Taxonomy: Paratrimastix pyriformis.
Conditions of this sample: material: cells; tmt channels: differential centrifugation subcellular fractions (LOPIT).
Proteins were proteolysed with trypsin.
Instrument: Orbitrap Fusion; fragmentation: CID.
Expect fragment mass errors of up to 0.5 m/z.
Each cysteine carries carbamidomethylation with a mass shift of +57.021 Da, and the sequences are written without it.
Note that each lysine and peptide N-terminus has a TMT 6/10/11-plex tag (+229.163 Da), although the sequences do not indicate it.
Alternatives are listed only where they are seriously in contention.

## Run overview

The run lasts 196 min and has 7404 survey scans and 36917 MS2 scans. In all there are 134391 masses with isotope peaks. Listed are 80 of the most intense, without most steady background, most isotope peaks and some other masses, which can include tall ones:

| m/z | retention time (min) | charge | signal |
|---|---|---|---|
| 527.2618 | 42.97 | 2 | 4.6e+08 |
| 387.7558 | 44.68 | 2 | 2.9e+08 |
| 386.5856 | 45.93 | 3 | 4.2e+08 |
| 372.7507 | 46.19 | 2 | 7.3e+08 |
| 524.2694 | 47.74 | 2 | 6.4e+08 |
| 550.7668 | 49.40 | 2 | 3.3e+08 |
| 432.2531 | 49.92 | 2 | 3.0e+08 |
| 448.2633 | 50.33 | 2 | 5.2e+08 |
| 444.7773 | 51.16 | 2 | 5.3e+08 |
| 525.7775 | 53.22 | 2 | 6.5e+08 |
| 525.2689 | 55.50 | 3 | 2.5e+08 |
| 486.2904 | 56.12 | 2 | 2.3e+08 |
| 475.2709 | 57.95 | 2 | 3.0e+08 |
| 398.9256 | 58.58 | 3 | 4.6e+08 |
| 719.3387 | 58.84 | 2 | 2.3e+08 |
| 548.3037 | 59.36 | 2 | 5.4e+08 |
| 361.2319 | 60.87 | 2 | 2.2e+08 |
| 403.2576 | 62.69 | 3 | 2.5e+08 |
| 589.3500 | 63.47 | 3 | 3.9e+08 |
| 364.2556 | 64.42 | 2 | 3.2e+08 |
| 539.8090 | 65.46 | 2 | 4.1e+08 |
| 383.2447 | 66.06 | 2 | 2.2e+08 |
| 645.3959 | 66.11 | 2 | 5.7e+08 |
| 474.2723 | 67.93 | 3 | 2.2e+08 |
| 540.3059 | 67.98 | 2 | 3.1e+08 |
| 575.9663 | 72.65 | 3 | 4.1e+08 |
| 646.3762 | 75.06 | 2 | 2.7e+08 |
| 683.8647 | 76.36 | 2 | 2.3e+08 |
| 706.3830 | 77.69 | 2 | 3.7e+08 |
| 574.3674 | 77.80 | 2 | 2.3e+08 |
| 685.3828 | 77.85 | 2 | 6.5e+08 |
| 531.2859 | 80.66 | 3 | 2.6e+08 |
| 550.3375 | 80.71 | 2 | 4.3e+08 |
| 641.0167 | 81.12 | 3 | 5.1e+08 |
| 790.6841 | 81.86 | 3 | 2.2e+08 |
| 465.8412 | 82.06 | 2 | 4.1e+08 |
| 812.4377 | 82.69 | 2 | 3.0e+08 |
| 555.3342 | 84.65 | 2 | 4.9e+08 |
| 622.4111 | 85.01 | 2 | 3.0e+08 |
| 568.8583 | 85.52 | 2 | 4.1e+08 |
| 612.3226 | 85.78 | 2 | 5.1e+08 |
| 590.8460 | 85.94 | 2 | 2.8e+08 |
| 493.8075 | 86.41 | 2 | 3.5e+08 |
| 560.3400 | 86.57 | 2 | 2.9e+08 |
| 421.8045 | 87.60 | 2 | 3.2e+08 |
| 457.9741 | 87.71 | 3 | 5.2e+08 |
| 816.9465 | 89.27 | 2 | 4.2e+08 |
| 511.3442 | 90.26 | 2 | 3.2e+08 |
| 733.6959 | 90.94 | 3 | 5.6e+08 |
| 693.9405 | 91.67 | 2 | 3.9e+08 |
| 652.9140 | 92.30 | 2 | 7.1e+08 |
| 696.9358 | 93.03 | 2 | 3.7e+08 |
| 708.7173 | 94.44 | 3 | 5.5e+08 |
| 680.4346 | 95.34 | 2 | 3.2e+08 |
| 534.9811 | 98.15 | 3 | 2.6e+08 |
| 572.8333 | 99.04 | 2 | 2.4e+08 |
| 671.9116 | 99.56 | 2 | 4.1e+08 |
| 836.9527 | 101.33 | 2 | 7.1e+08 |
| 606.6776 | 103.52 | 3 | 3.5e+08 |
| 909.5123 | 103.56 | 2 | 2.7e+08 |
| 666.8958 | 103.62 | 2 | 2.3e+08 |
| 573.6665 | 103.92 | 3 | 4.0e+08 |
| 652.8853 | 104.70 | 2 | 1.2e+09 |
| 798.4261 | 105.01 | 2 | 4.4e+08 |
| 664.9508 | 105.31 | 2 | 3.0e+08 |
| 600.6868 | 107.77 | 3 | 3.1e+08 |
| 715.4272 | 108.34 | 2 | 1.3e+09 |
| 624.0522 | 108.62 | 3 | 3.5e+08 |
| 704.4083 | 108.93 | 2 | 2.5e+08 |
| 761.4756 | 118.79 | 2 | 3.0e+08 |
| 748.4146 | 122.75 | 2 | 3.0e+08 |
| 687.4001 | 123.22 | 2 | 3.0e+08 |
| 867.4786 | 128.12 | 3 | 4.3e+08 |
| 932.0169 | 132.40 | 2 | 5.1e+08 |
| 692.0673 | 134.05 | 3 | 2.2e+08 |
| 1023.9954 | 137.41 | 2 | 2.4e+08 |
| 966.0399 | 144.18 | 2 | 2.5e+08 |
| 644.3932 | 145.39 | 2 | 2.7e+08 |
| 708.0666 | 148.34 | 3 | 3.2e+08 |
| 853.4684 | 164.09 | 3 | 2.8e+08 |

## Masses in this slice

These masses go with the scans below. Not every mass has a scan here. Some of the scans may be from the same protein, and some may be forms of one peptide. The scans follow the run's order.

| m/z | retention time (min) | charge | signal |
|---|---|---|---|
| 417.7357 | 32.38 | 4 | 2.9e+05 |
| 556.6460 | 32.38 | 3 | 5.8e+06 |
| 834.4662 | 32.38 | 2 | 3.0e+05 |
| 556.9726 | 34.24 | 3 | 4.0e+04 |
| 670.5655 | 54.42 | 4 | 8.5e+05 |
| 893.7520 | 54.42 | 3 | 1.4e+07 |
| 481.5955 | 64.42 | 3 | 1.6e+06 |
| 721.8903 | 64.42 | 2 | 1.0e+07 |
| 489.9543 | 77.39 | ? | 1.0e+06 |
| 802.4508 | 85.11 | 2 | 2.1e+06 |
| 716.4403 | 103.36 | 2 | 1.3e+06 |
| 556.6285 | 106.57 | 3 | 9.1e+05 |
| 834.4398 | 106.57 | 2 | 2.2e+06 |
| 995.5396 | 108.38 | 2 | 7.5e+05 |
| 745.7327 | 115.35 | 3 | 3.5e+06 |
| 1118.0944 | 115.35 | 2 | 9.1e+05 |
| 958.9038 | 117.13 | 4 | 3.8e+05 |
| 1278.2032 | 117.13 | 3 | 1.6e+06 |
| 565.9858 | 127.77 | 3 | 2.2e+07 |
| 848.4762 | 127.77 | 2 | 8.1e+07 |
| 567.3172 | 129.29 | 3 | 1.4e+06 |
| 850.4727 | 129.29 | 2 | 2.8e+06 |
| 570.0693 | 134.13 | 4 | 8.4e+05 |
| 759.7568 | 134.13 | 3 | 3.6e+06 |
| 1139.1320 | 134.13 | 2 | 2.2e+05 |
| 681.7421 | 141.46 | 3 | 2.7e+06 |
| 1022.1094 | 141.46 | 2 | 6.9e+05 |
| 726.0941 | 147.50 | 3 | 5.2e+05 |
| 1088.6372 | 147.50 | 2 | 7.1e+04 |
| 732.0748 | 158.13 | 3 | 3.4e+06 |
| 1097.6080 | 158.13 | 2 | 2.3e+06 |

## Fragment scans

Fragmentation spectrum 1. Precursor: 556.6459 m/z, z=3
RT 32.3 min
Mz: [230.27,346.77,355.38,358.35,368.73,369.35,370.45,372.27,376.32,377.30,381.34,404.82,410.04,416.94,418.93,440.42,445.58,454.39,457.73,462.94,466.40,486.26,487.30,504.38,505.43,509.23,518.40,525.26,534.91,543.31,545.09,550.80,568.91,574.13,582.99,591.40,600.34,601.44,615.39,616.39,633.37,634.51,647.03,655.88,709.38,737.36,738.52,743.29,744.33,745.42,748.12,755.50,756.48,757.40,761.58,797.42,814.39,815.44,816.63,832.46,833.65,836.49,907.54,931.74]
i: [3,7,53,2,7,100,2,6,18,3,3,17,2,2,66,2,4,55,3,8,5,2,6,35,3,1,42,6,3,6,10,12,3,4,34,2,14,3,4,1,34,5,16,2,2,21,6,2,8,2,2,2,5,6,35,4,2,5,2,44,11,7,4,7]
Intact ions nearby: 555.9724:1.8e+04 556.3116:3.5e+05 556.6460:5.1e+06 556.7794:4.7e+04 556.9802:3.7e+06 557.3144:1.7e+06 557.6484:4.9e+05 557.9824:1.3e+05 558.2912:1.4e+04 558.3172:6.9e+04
Likeliest peptide: QGQGHVAQEQK (confident, 99%)
Fragment matches: b5++ 369.35, y1 376.32, y1 M+1 377.30, y5++ 416.94, b6++ or y9+++ 418.93, b7++ 454.39, y6++ 466.40, y2-NH3 487.30, y2 504.38, y2 M+1 505.43, b8++ 518.40, y7++ 534.91, b3 543.31, parent-H2O+++ 550.80, b9++ 582.99, b4 600.34, b4 M+1 601.44, y3-H2O 615.39, y3-H2O M+1 616.39, y3 633.37, y3 M+1 634.51, b10++ or y10-H2O++ 647.03, y10++ 655.88, b5 737.36, b5 M+1 738.52, y4 761.58, y5 832.46, y5 M+1 833.65, b6 836.49, b7 907.54

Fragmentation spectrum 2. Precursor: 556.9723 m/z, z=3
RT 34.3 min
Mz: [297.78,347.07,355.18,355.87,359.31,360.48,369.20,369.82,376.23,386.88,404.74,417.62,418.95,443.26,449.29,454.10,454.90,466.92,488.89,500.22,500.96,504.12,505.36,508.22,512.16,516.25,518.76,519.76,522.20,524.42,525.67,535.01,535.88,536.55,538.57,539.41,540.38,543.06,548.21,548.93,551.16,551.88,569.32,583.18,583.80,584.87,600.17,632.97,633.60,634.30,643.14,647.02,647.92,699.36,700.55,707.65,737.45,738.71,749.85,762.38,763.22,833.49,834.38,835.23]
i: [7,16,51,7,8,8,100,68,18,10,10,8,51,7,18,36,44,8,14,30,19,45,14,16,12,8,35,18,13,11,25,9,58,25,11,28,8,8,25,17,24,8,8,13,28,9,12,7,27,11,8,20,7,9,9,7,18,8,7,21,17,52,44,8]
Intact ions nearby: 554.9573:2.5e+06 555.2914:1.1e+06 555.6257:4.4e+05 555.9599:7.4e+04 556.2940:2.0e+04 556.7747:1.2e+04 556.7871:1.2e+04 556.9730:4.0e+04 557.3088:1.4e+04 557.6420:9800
Compared with scan 1, the neutral mass is about 0.98 Da heavier. Shared peaks include scan 1's b4, b5, b5++, b7++, b8++, y1 and y2.
Likeliest peptide: QGQGHVAQ(+0.98)EQK (fairly confident, 85%); else QGQGHVAQEQ(+0.98)K (doubtful, 15%)
Fragment matches for the first candidate: b5++ 369.20, y1 376.23, b6++ 418.95, b7++ 454.10, y6++ 466.92, y2 504.12, b8++ 518.76, parent-H2O+++ 551.16, b9++ or b4-NH3 583.18, b4 600.17, b5 737.45, y4 762.38, y5 833.49

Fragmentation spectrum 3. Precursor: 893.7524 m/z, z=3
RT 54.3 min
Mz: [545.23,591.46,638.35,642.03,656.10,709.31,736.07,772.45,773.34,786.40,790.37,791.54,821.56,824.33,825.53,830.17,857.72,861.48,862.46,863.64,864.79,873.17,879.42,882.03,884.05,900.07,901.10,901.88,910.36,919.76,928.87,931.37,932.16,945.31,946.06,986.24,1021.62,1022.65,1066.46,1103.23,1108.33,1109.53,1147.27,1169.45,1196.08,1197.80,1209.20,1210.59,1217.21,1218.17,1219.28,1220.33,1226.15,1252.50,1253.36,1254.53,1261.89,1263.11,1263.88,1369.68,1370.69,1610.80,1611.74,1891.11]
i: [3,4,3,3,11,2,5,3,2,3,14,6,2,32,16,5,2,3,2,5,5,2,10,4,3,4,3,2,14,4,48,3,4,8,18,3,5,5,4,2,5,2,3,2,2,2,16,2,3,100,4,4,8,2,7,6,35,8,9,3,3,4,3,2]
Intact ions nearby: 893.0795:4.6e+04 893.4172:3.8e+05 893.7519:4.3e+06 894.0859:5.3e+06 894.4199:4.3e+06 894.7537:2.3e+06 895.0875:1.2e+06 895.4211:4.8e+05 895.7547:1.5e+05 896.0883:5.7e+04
Likeliest peptide: GTSYADKECTSCAPGSTSDAR (confident, 99%)
Fragment matches: b7++ 591.46, b4 638.35, b8++ 656.10, b5 709.31, y8-H2O 772.45, b10++ 786.40, y8 790.37, y8 M+1 791.54, b6 824.33, y9 861.48, y9 M+1 862.46, b12++ 910.36, y15++ 928.87, b13++ 945.31, y18++ 1103.23, y11 1108.33, y11 M+1 1109.53, y13 1369.68, y13 M+1 1370.69

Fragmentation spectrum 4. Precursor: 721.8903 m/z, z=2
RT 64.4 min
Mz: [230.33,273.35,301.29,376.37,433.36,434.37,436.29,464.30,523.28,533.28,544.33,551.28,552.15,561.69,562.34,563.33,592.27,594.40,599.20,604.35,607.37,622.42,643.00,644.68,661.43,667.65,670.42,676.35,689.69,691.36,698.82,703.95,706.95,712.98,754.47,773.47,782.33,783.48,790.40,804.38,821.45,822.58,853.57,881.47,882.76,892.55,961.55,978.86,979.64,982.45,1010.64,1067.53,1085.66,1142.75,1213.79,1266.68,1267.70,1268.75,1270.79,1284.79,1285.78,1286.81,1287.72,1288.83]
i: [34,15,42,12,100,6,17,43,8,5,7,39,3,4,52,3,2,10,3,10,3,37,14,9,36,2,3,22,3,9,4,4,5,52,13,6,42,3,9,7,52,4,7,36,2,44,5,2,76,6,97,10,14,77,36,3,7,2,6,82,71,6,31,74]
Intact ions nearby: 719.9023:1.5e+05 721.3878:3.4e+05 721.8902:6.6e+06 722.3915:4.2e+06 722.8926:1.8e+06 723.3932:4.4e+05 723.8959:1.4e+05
Likeliest peptide: AYSACVEGK (confident, 99%)
Fragment matches: a1 273.35, b1 301.29, y1 376.37, y2 433.36, y2 M+1 434.37, a2 436.29, b2 464.30, a3 523.28, b3-H2O 533.28, y3-H2O 544.33, b3 551.28, b3 M+1 552.15, y3 562.34, y3 M+1 563.33, a4 594.40, b4-H2O 604.35, b4 622.42, y4 661.43, parent-H2O++ 712.98, a5 754.47, b5 782.33, b5 M+1 783.48, y5-NH3 804.38, y5 821.45, y5 M+1 822.58, a6 853.57, b6 881.47, y6 892.55, y7-H2O 961.55, y7 979.64, a7 982.45, b7 1010.64, b8 1067.53, y8 1142.75

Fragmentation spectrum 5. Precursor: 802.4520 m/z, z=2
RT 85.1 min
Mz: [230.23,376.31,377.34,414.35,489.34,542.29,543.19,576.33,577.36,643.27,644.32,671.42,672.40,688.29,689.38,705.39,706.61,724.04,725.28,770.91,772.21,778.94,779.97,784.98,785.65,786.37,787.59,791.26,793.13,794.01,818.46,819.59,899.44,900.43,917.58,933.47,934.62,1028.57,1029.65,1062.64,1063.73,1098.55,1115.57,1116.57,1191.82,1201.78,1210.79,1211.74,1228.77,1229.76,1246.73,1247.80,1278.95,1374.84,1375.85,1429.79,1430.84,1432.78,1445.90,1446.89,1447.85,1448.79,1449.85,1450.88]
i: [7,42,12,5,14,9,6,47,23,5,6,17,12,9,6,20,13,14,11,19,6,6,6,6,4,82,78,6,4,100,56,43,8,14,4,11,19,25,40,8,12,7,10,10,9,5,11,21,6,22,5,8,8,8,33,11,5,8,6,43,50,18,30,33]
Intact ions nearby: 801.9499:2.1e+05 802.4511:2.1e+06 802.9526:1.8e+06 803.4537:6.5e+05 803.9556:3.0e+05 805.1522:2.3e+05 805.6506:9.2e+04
Likeliest peptide: PSQEDIESIK (confident, 99%)
Fragment matches: y1 376.31, y1 M+1 377.34, b2 414.35, y2 489.34, b3 542.29, y3 576.33, y3 M+1 577.36, a4 643.27, b4 671.42, y4 705.39, b5 786.37, y5 818.46, b6 899.44, y6 933.47, b7 1028.57, y7 1062.64, b8-NH3 1098.55, b8 1115.57, b9 1228.77

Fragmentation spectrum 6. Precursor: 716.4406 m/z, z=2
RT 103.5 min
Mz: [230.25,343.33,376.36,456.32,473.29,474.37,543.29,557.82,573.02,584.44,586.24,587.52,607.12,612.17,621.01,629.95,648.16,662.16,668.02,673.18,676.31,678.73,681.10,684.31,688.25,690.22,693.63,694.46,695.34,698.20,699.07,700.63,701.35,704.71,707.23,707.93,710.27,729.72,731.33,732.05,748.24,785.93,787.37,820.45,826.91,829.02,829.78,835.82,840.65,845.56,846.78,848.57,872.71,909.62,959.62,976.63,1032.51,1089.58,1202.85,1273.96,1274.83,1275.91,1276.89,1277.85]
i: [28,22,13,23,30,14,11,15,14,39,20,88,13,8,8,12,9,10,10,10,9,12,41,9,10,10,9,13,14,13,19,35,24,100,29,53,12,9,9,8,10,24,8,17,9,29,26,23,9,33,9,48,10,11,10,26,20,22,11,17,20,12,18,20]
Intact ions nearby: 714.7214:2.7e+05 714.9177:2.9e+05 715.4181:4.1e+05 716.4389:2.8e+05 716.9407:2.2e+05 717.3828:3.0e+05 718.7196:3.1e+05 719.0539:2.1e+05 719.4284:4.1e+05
Likeliest peptide: LLQFNPNK (confident, 99%)
Fragment matches: b1 343.33, y1 376.36, b2 456.32, b3 584.44, y3 587.52, y4 701.35, b5 845.56, y5 848.57, y6 976.63, y7 1089.58

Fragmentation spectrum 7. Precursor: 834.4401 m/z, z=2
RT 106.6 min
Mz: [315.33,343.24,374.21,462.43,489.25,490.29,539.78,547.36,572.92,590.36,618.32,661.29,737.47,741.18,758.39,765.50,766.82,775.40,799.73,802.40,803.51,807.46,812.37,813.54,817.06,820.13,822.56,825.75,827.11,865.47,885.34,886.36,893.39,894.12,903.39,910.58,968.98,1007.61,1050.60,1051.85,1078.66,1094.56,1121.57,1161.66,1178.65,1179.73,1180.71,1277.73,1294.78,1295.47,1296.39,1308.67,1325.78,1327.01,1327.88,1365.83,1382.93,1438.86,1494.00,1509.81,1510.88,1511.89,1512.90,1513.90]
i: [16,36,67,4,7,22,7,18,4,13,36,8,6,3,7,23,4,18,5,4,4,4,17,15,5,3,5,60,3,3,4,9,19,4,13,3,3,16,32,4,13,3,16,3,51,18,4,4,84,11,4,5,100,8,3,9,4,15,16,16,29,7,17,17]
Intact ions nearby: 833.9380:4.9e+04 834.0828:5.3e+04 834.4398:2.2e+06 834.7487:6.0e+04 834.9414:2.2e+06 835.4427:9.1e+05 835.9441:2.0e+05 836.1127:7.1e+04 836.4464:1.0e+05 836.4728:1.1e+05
Likeliest peptide: IFGAFQNATDAQR (confident, 99%)
Fragment matches: a1 315.33, b1 343.24, y3 374.21, a2 462.43, y4 489.25, b2 490.29, b3 547.36, y5 590.36, b4 618.32, y6 661.29, a5 737.47, y7-NH3 758.39, b5 765.50, y7 775.40, parent-H2O++ 825.75, a6 865.47, y8-H2O 885.34, y8-NH3 886.36, b6 893.39, y8 903.39, b7 1007.61, y9 1050.60, b8 1078.66, y10 1121.57, y11 1178.65, b10-NH3 1277.73, b10 1294.78, y12-NH3 1308.67, y12 1325.78, b11 1365.83, b12 1494.00

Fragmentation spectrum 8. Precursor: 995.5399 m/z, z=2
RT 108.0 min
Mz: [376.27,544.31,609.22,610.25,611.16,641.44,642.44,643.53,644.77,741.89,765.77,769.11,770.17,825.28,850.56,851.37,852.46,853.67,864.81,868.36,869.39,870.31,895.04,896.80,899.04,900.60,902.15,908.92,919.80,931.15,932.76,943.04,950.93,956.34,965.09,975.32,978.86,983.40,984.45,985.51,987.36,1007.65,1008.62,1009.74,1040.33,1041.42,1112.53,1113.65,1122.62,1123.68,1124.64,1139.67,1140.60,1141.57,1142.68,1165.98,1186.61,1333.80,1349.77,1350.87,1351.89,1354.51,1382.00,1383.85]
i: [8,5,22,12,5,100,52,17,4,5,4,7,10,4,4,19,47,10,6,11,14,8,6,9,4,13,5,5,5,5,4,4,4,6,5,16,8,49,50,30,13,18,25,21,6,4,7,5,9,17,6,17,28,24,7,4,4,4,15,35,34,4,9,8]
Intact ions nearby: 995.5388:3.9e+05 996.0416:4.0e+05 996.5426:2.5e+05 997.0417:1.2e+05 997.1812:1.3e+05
Likeliest peptide: YTDCVN(+0.98)GVPLPPAK (fairly confident, 95%)
Fragment matches: y1 376.27, y3 544.31, b3 609.22, y4 641.44, y4 M+1 642.44, b5-H2O 850.56, y6 851.37, b5 868.36, b6 983.40, parent-NH3++ 987.36, y8 1007.65, b7 1040.33, b7 M+1 1041.42, y9 1122.62, b8 1139.67, b10 1349.77, y11 1382.00

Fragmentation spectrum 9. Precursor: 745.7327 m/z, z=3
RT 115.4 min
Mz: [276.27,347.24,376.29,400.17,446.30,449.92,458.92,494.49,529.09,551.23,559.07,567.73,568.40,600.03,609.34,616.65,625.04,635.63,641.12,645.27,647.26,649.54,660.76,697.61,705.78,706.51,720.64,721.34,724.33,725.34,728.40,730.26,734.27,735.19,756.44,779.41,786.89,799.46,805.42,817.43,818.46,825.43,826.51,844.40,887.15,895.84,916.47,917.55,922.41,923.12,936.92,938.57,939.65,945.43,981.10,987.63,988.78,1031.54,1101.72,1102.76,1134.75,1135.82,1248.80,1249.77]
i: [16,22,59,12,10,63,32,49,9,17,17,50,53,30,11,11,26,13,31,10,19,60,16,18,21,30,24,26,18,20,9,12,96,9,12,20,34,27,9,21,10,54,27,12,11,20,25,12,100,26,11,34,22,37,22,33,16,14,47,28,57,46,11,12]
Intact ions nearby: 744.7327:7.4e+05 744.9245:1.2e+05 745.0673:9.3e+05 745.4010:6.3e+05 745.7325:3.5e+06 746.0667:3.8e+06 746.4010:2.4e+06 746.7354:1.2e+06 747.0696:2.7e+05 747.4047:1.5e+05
Likeliest peptide: TLDNGSVANPVLTDYVATR (confident, 99%)
Fragment matches: y2 276.27, y3 347.24, y4 446.30, b9++ 551.23, y10++ 567.73, b10++ 600.03, y5 609.34, y11++ 625.04, b11++ 649.54, y12++ 660.76, y6 724.33, b13++ 756.44, b6-H2O 799.46, b6 817.43, b6 M+1 818.46, y7 825.43, y7 M+1 826.51, b15++ 895.84, b7 916.47, b7 M+1 917.55, y8 938.57, y8 M+1 939.65, b16++ 945.43, b8 987.63, b8 M+1 988.78, b9 1101.72, b9 M+1 1102.76, y10 1134.75, y10 M+1 1135.82, y11 1248.80

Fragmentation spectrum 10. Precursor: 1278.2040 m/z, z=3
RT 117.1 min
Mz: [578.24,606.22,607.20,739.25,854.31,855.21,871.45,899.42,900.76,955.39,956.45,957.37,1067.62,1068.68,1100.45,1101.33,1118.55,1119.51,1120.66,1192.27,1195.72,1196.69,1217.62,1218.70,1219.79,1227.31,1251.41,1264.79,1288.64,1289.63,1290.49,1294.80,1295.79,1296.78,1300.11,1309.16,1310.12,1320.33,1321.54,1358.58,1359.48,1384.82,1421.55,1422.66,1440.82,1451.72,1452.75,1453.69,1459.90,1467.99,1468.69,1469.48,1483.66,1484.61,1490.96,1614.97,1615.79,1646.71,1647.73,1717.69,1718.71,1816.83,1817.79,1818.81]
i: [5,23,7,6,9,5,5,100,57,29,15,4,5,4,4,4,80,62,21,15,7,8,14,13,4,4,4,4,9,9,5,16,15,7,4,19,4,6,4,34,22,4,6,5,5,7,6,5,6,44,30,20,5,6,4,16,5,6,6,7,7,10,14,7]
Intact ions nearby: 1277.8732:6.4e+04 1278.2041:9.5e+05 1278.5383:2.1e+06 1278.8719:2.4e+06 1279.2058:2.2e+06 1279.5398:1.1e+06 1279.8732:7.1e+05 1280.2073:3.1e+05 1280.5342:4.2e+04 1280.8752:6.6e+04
Likeliest peptide: DCTPPVPAQVSCDCTADDYYAVYTDCDSTTR (fairly confident, 90%)
Fragment matches: a3 578.24, b3 606.22, b3 M+1 607.20, y6 739.25, y7 854.31, y7 M+1 855.21, b6 899.42, y8 955.39, y8 M+1 956.45, b8 1067.62, b8 M+1 1068.68, y9-H2O 1100.45, y9-H2O M+1 1101.33, y9 1118.55, y9 M+1 1119.51, b9 1195.72, y10 1217.62, y10 M+1 1218.70, y11 1288.64, b10 1294.80, b10 M+1 1295.79, b22++ 1358.58, y12 1451.72, y12 M+1 1452.75, y25++ 1467.99, b14 1816.83, b14 M+1 1817.79

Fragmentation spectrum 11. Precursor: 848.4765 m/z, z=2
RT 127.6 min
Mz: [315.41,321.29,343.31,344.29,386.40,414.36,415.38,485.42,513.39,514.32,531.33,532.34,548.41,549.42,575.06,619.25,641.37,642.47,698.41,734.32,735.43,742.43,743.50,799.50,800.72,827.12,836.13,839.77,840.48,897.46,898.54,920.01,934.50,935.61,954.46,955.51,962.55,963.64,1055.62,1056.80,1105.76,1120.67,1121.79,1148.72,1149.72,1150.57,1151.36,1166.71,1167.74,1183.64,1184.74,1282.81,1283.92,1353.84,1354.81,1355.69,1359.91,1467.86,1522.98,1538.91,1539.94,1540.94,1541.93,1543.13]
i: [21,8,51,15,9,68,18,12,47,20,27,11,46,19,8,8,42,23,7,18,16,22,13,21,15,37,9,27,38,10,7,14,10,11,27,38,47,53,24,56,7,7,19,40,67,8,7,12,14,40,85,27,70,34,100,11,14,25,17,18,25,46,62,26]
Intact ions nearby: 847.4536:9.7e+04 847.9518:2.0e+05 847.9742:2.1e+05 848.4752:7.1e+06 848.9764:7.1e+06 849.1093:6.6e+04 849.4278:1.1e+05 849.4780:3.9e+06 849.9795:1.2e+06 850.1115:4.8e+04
Likeliest peptide: LAVQTGYWPLYR (confident, 99%)
Fragment matches: a1 315.41, y2-NH3 321.29, b1 343.31, a2 386.40, b2 414.36, b2 M+1 415.38, a3 485.42, b3 513.39, b3 M+1 514.32, y4-NH3 531.33, y4-NH3 M+1 532.34, y4 548.41, y4 M+1 549.42, b4 641.37, b4 M+1 642.47, y5 734.32, b5 742.43, b5 M+1 743.50, b6 799.50, parent-H2O++ 839.77, y6 897.46, y6 M+1 898.54, y7 954.46, b7 962.55, y8 1055.62, a8 1120.67, b8 1148.72, y9-NH3 1166.71, y9 1183.64, y10 1282.81, y11 1353.84

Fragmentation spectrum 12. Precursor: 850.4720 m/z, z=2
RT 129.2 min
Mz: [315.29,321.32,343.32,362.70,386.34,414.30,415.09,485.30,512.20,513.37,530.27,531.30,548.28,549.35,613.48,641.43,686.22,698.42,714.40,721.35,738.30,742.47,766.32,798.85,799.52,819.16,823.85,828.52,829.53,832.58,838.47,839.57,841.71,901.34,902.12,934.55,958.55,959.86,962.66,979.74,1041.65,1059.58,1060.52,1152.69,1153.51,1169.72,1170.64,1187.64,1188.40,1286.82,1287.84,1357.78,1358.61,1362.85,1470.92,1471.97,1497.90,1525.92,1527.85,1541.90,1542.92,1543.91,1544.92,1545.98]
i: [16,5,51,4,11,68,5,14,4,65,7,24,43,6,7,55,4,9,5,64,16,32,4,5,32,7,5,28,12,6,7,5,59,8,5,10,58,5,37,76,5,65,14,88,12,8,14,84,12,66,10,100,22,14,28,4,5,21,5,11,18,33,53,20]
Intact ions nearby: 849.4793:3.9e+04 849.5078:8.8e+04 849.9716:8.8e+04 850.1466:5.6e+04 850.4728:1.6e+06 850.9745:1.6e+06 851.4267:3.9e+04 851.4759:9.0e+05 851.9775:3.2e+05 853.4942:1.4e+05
Compared with scan 11, the neutral mass is about 3.99 Da heavier. Shared peaks include that scan's b1, b2, b3, b4, b5, b6, b7 and y4. Shifted by that mass: scan 11's b8 to 1152.69, y5 to 738.30, y7 to 958.55, y8 to 1059.58, y9 to 1187.64.
Likeliest peptide: LAVQTGYW(+3.99)PLYR (fairly confident, 90%)
Fragment matches: a1 315.29, y2-NH3 321.32, b1 343.32, a2 386.34, b2 414.30, a3 485.30, b3 513.37, y4-NH3 531.30, y4 548.28, y4 M+1 549.35, a4 613.48, b4 641.43, a5 714.40, y5 738.30, b5 742.47, b6 799.52, parent-H2O++ 841.71, y7 958.55, b7 962.66, y8-H2O 1041.65, y8 1059.58, y8 M+1 1060.52, b8 1152.69, b8 M+1 1153.51, y9-H2O 1169.72, y9-NH3 1170.64, y9 1187.64, y10 1286.82, y10 M+1 1287.84, y11 1357.78, y11 M+1 1358.61, b10 1362.85, a11 1497.90, b11 1525.92

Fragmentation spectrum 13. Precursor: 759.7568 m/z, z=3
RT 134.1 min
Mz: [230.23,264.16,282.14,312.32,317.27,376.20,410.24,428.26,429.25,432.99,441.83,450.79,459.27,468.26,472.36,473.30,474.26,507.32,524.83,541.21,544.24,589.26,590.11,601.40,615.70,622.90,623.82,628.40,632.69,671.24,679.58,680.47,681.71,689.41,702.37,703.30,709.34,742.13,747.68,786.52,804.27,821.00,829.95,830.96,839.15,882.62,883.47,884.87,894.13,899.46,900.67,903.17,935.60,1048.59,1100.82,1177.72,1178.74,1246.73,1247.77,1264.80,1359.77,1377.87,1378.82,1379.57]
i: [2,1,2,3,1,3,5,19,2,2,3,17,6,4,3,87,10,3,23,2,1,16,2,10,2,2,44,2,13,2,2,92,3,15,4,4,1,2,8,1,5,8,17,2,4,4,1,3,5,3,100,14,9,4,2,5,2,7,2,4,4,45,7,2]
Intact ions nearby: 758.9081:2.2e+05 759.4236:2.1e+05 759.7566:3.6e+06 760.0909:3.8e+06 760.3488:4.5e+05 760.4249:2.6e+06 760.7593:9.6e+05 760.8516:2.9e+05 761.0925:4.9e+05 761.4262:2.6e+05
Likeliest peptide: SPFAATMLESLPTTQPK (confident, 99%)
Fragment matches: b1 317.27, y1 376.20, y6++ 450.79, y2 473.30, y2 M+1 474.26, y7++ 507.32, b8++ 524.83, b9++ 589.26, y3 601.40, b10-H2O++ 623.82, b4 or b10++ 632.69, b11-H2O++ 680.47, b11++ 689.41, y4 702.37, b14-H2O++ 829.95, b14++ 839.15, y6-H2O 882.62, y6-H2O M+1 883.47, b15-H2O++ 894.13, y6 900.67, b15++ 903.17, b7 935.60, b8 1048.59, y8 1100.82, b9 1177.72, b9 M+1 1178.74, b10-H2O 1246.73, b10-H2O M+1 1247.77, b10 1264.80, b11-H2O 1359.77, b11 1377.87, b11 M+1 1378.82

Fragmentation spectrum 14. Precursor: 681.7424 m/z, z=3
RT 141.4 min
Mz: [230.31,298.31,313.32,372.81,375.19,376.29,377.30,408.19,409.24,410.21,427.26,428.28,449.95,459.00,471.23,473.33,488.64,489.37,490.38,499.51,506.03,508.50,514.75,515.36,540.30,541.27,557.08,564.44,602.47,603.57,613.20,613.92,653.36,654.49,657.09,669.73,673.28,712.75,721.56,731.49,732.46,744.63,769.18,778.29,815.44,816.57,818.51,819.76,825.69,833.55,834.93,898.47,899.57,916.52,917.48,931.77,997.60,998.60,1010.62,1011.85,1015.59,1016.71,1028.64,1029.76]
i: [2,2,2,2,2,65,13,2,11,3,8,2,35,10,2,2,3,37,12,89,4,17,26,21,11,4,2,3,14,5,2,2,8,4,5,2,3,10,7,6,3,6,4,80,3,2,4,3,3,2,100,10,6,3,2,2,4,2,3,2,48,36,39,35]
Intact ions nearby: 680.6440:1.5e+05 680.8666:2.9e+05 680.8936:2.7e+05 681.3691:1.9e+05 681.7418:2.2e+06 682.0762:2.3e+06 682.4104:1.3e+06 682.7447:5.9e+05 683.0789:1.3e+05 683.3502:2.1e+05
Likeliest peptide: ALDSGAATVPLSELLK (confident, 99%)
Fragment matches: y1 376.29, y1 M+1 377.30, b8-H2O++ 449.95, b8++ 459.00, y2 489.37, y2 M+1 490.38, b9-H2O++ 499.51, b9++ 508.50, y7++ 514.75, y8++ 564.44, y3 602.47, y3 M+1 603.57, b5 673.28, b13++ 721.56, y4 731.49, y4 M+1 732.46, b14++ 778.29, y5 818.51, b15++ 834.93, b8-H2O 898.47, b8-H2O M+1 899.57, b8 916.52, b8 M+1 917.48, b9-H2O 997.60, b9-H2O M+1 998.60, y7-H2O 1010.62, b9 1015.59, b9 M+1 1016.71, y7 1028.64

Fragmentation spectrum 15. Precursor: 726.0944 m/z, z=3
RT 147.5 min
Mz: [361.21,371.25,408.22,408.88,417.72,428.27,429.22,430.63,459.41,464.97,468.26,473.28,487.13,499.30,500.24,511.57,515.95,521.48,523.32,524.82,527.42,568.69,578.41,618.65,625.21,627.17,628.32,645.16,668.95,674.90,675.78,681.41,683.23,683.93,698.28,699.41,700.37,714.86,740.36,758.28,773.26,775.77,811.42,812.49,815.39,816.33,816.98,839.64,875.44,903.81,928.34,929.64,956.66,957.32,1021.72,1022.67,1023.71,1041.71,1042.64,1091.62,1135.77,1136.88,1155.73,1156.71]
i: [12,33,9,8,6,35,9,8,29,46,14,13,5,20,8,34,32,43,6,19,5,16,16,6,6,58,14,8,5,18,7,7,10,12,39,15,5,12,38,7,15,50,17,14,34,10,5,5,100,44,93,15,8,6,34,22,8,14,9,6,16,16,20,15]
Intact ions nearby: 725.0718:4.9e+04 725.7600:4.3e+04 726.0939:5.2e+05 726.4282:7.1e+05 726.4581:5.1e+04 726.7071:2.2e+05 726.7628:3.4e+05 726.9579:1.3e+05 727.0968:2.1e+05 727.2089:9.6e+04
Likeliest peptide: GTAADLGLLNPLLAQAGPVR (confident, 99%)
Fragment matches: y3 371.25, y4 428.27, y4 M+1 429.22, b3 459.41, y5 499.30, y5 M+1 500.24, y10++ 511.57, y11++ 568.69, b10++ 578.41, y12++ 625.21, y6 or b11++ 627.17, b5 645.16, y7 698.28, y7 M+1 699.41, b13++ or b6-H2O 740.36, b6 758.28, b14++ 775.77, y8 811.42, b7 815.39, b7 M+1 816.33, b15++ 839.64, b16++ 875.44, b17++ 903.81, b8 928.34, y10 1021.72, y10 M+1 1022.67, b9 1041.71, b9 M+1 1042.64, y11 1135.77, b10 1155.73, b10 M+1 1156.71

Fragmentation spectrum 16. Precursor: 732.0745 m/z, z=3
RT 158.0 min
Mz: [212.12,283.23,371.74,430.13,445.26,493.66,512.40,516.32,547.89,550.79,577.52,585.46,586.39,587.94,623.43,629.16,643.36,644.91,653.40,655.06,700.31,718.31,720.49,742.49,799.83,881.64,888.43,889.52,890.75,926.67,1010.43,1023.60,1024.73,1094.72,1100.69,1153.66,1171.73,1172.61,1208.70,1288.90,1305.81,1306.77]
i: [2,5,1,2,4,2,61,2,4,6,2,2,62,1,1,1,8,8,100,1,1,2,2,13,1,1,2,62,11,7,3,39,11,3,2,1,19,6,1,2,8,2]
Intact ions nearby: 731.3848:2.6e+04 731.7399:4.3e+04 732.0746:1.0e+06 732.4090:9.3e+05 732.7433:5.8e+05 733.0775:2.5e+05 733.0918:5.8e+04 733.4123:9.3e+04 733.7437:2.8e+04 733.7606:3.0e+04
Likeliest peptide: NLADVFPNAPPEALDLLR (confident, 99%)
Fragment matches: b6++ 445.26, y9++ 512.40, y4 516.32, y10++ 547.89, b8++ 550.79, b9-H2O++ 577.52, b9++ 586.39, b4 643.36, y12++ 653.40, b5 742.49, b15-H2O++ 888.43, b6 889.52, y8 926.67, y9 1023.60, y9 M+1 1024.73, y10 1094.72, b8 1100.69, b9 1171.73, b9 M+1 1172.61, y11 1208.70, y12 1305.81, y12 M+1 1306.77

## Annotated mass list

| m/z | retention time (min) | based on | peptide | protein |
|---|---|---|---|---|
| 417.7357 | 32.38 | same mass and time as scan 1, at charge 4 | QGQGHVAQEQK | Pyruvate:ferredoxin oxidoreductase (A0ABQ8U3Y7) |
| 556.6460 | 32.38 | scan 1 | QGQGHVAQEQK | Pyruvate:ferredoxin oxidoreductase (A0ABQ8U3Y7) |
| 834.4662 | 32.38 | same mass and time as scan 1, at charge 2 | QGQGHVAQEQK | Pyruvate:ferredoxin oxidoreductase (A0ABQ8U3Y7) |
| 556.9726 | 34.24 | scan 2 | QGQGHVAQ(+0.98)EQK (site uncertain) | Pyruvate:ferredoxin oxidoreductase (A0ABQ8U3Y7) |
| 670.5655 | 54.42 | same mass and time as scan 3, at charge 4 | GTSYADKECTSCAPGSTSDAR | Tyrosine-protein kinase ephrin type A/B receptor-like domain-containing protein (A0ABQ8UAX9) |
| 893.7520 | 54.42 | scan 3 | GTSYADKECTSCAPGSTSDAR | Tyrosine-protein kinase ephrin type A/B receptor-like domain-containing protein (A0ABQ8UAX9) |
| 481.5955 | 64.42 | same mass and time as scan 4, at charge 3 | AYSACVEGK | Tyrosine-protein kinase ephrin type A/B receptor-like domain-containing protein (A0ABQ8UAX9) |
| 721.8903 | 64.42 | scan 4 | AYSACVEGK | Tyrosine-protein kinase ephrin type A/B receptor-like domain-containing protein (A0ABQ8UAX9) |
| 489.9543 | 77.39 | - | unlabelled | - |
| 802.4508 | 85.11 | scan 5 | PSQEDIESIK | Mitogen-activated protein kinase (A0ABQ8UBN5) |
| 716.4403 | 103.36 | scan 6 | LLQFNPNK | Mitogen-activated protein kinase (A0ABQ8UBN5) |
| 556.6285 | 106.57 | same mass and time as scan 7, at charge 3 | IFGAFQNATDAQR | Mitogen-activated protein kinase (A0ABQ8UBN5) |
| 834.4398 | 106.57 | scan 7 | IFGAFQNATDAQR | Mitogen-activated protein kinase (A0ABQ8UBN5) |
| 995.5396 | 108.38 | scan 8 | YTDCVN(+0.98)GVPLPPAK | Tyrosine-protein kinase ephrin type A/B receptor-like domain-containing protein (A0ABQ8UAX9) |
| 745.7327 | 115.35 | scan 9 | TLDNGSVANPVLTDYVATR | Mitogen-activated protein kinase (A0ABQ8UBN5) |
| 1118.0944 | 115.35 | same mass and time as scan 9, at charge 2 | TLDNGSVANPVLTDYVATR | Mitogen-activated protein kinase (A0ABQ8UBN5) |
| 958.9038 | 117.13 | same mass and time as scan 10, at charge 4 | DCTPPVPAQVSCDCTADDYYAVYTDCDSTTR | Tyrosine-protein kinase ephrin type A/B receptor-like domain-containing protein (A0ABQ8UAX9) |
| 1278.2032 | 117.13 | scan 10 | DCTPPVPAQVSCDCTADDYYAVYTDCDSTTR | Tyrosine-protein kinase ephrin type A/B receptor-like domain-containing protein (A0ABQ8UAX9) |
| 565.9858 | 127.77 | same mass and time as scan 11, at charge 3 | LAVQTGYWPLYR | Pyruvate:ferredoxin oxidoreductase (A0ABQ8U3Y7) |
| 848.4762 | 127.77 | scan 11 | LAVQTGYWPLYR | Pyruvate:ferredoxin oxidoreductase (A0ABQ8U3Y7) |
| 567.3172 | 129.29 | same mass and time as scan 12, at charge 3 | LAVQTGYW(+3.99)PLYR | Pyruvate:ferredoxin oxidoreductase (A0ABQ8U3Y7) |
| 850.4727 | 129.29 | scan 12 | LAVQTGYW(+3.99)PLYR | Pyruvate:ferredoxin oxidoreductase (A0ABQ8U3Y7) |
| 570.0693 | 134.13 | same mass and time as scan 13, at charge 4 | SPFAATMLESLPTTQPK | Mitogen-activated protein kinase (A0ABQ8UBN5) |
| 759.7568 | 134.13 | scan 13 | SPFAATMLESLPTTQPK | Mitogen-activated protein kinase (A0ABQ8UBN5) |
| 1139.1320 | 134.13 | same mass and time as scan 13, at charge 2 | SPFAATMLESLPTTQPK | Mitogen-activated protein kinase (A0ABQ8UBN5) |
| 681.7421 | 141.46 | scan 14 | ALDSGAATVPLSELLK | Pyruvate:ferredoxin oxidoreductase (A0ABQ8U3Y7) |
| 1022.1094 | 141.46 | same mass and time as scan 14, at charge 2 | ALDSGAATVPLSELLK | Pyruvate:ferredoxin oxidoreductase (A0ABQ8U3Y7) |
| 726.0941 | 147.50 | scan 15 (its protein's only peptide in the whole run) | GTAADLGLLNPLLAQAGPVR | GPI transamidase component PIG-T (A0ABQ8ULI0) (rests on one peptide) |
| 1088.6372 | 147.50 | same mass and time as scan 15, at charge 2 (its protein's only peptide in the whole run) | GTAADLGLLNPLLAQAGPVR | GPI transamidase component PIG-T (A0ABQ8ULI0) (rests on one peptide) |
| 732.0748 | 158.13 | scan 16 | NLADVFPNAPPEALDLLR | Mitogen-activated protein kinase (A0ABQ8UBN5) |
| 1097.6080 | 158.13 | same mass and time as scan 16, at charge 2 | NLADVFPNAPPEALDLLR | Mitogen-activated protein kinase (A0ABQ8UBN5) |

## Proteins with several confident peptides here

- Scans 1, 2, 11, 12 and 14: 3 peptides of Pyruvate:ferredoxin oxidoreductase (PAPYR_13313, A0ABQ8U3Y7). These scans cover residues 52-74 and 88-103 of its 162 residues.
- Scans 3, 4, 8 and 10: 4 peptides of Tyrosine-protein kinase ephrin type A/B receptor-like domain-containing protein (PAPYR_9909, A0ABQ8UAX9). These scans cover residues 33-41, 51-81, 90-103 and 323-343 of its 530 residues.
- Scans 5, 6, 7, 9, 13 and 16: 6 peptides of Mitogen-activated protein kinase (PAPYR_8005, A0ABQ8UBN5). These scans cover residues 44-56, 163-181, 237-281 and 283-290 of its 550 residues.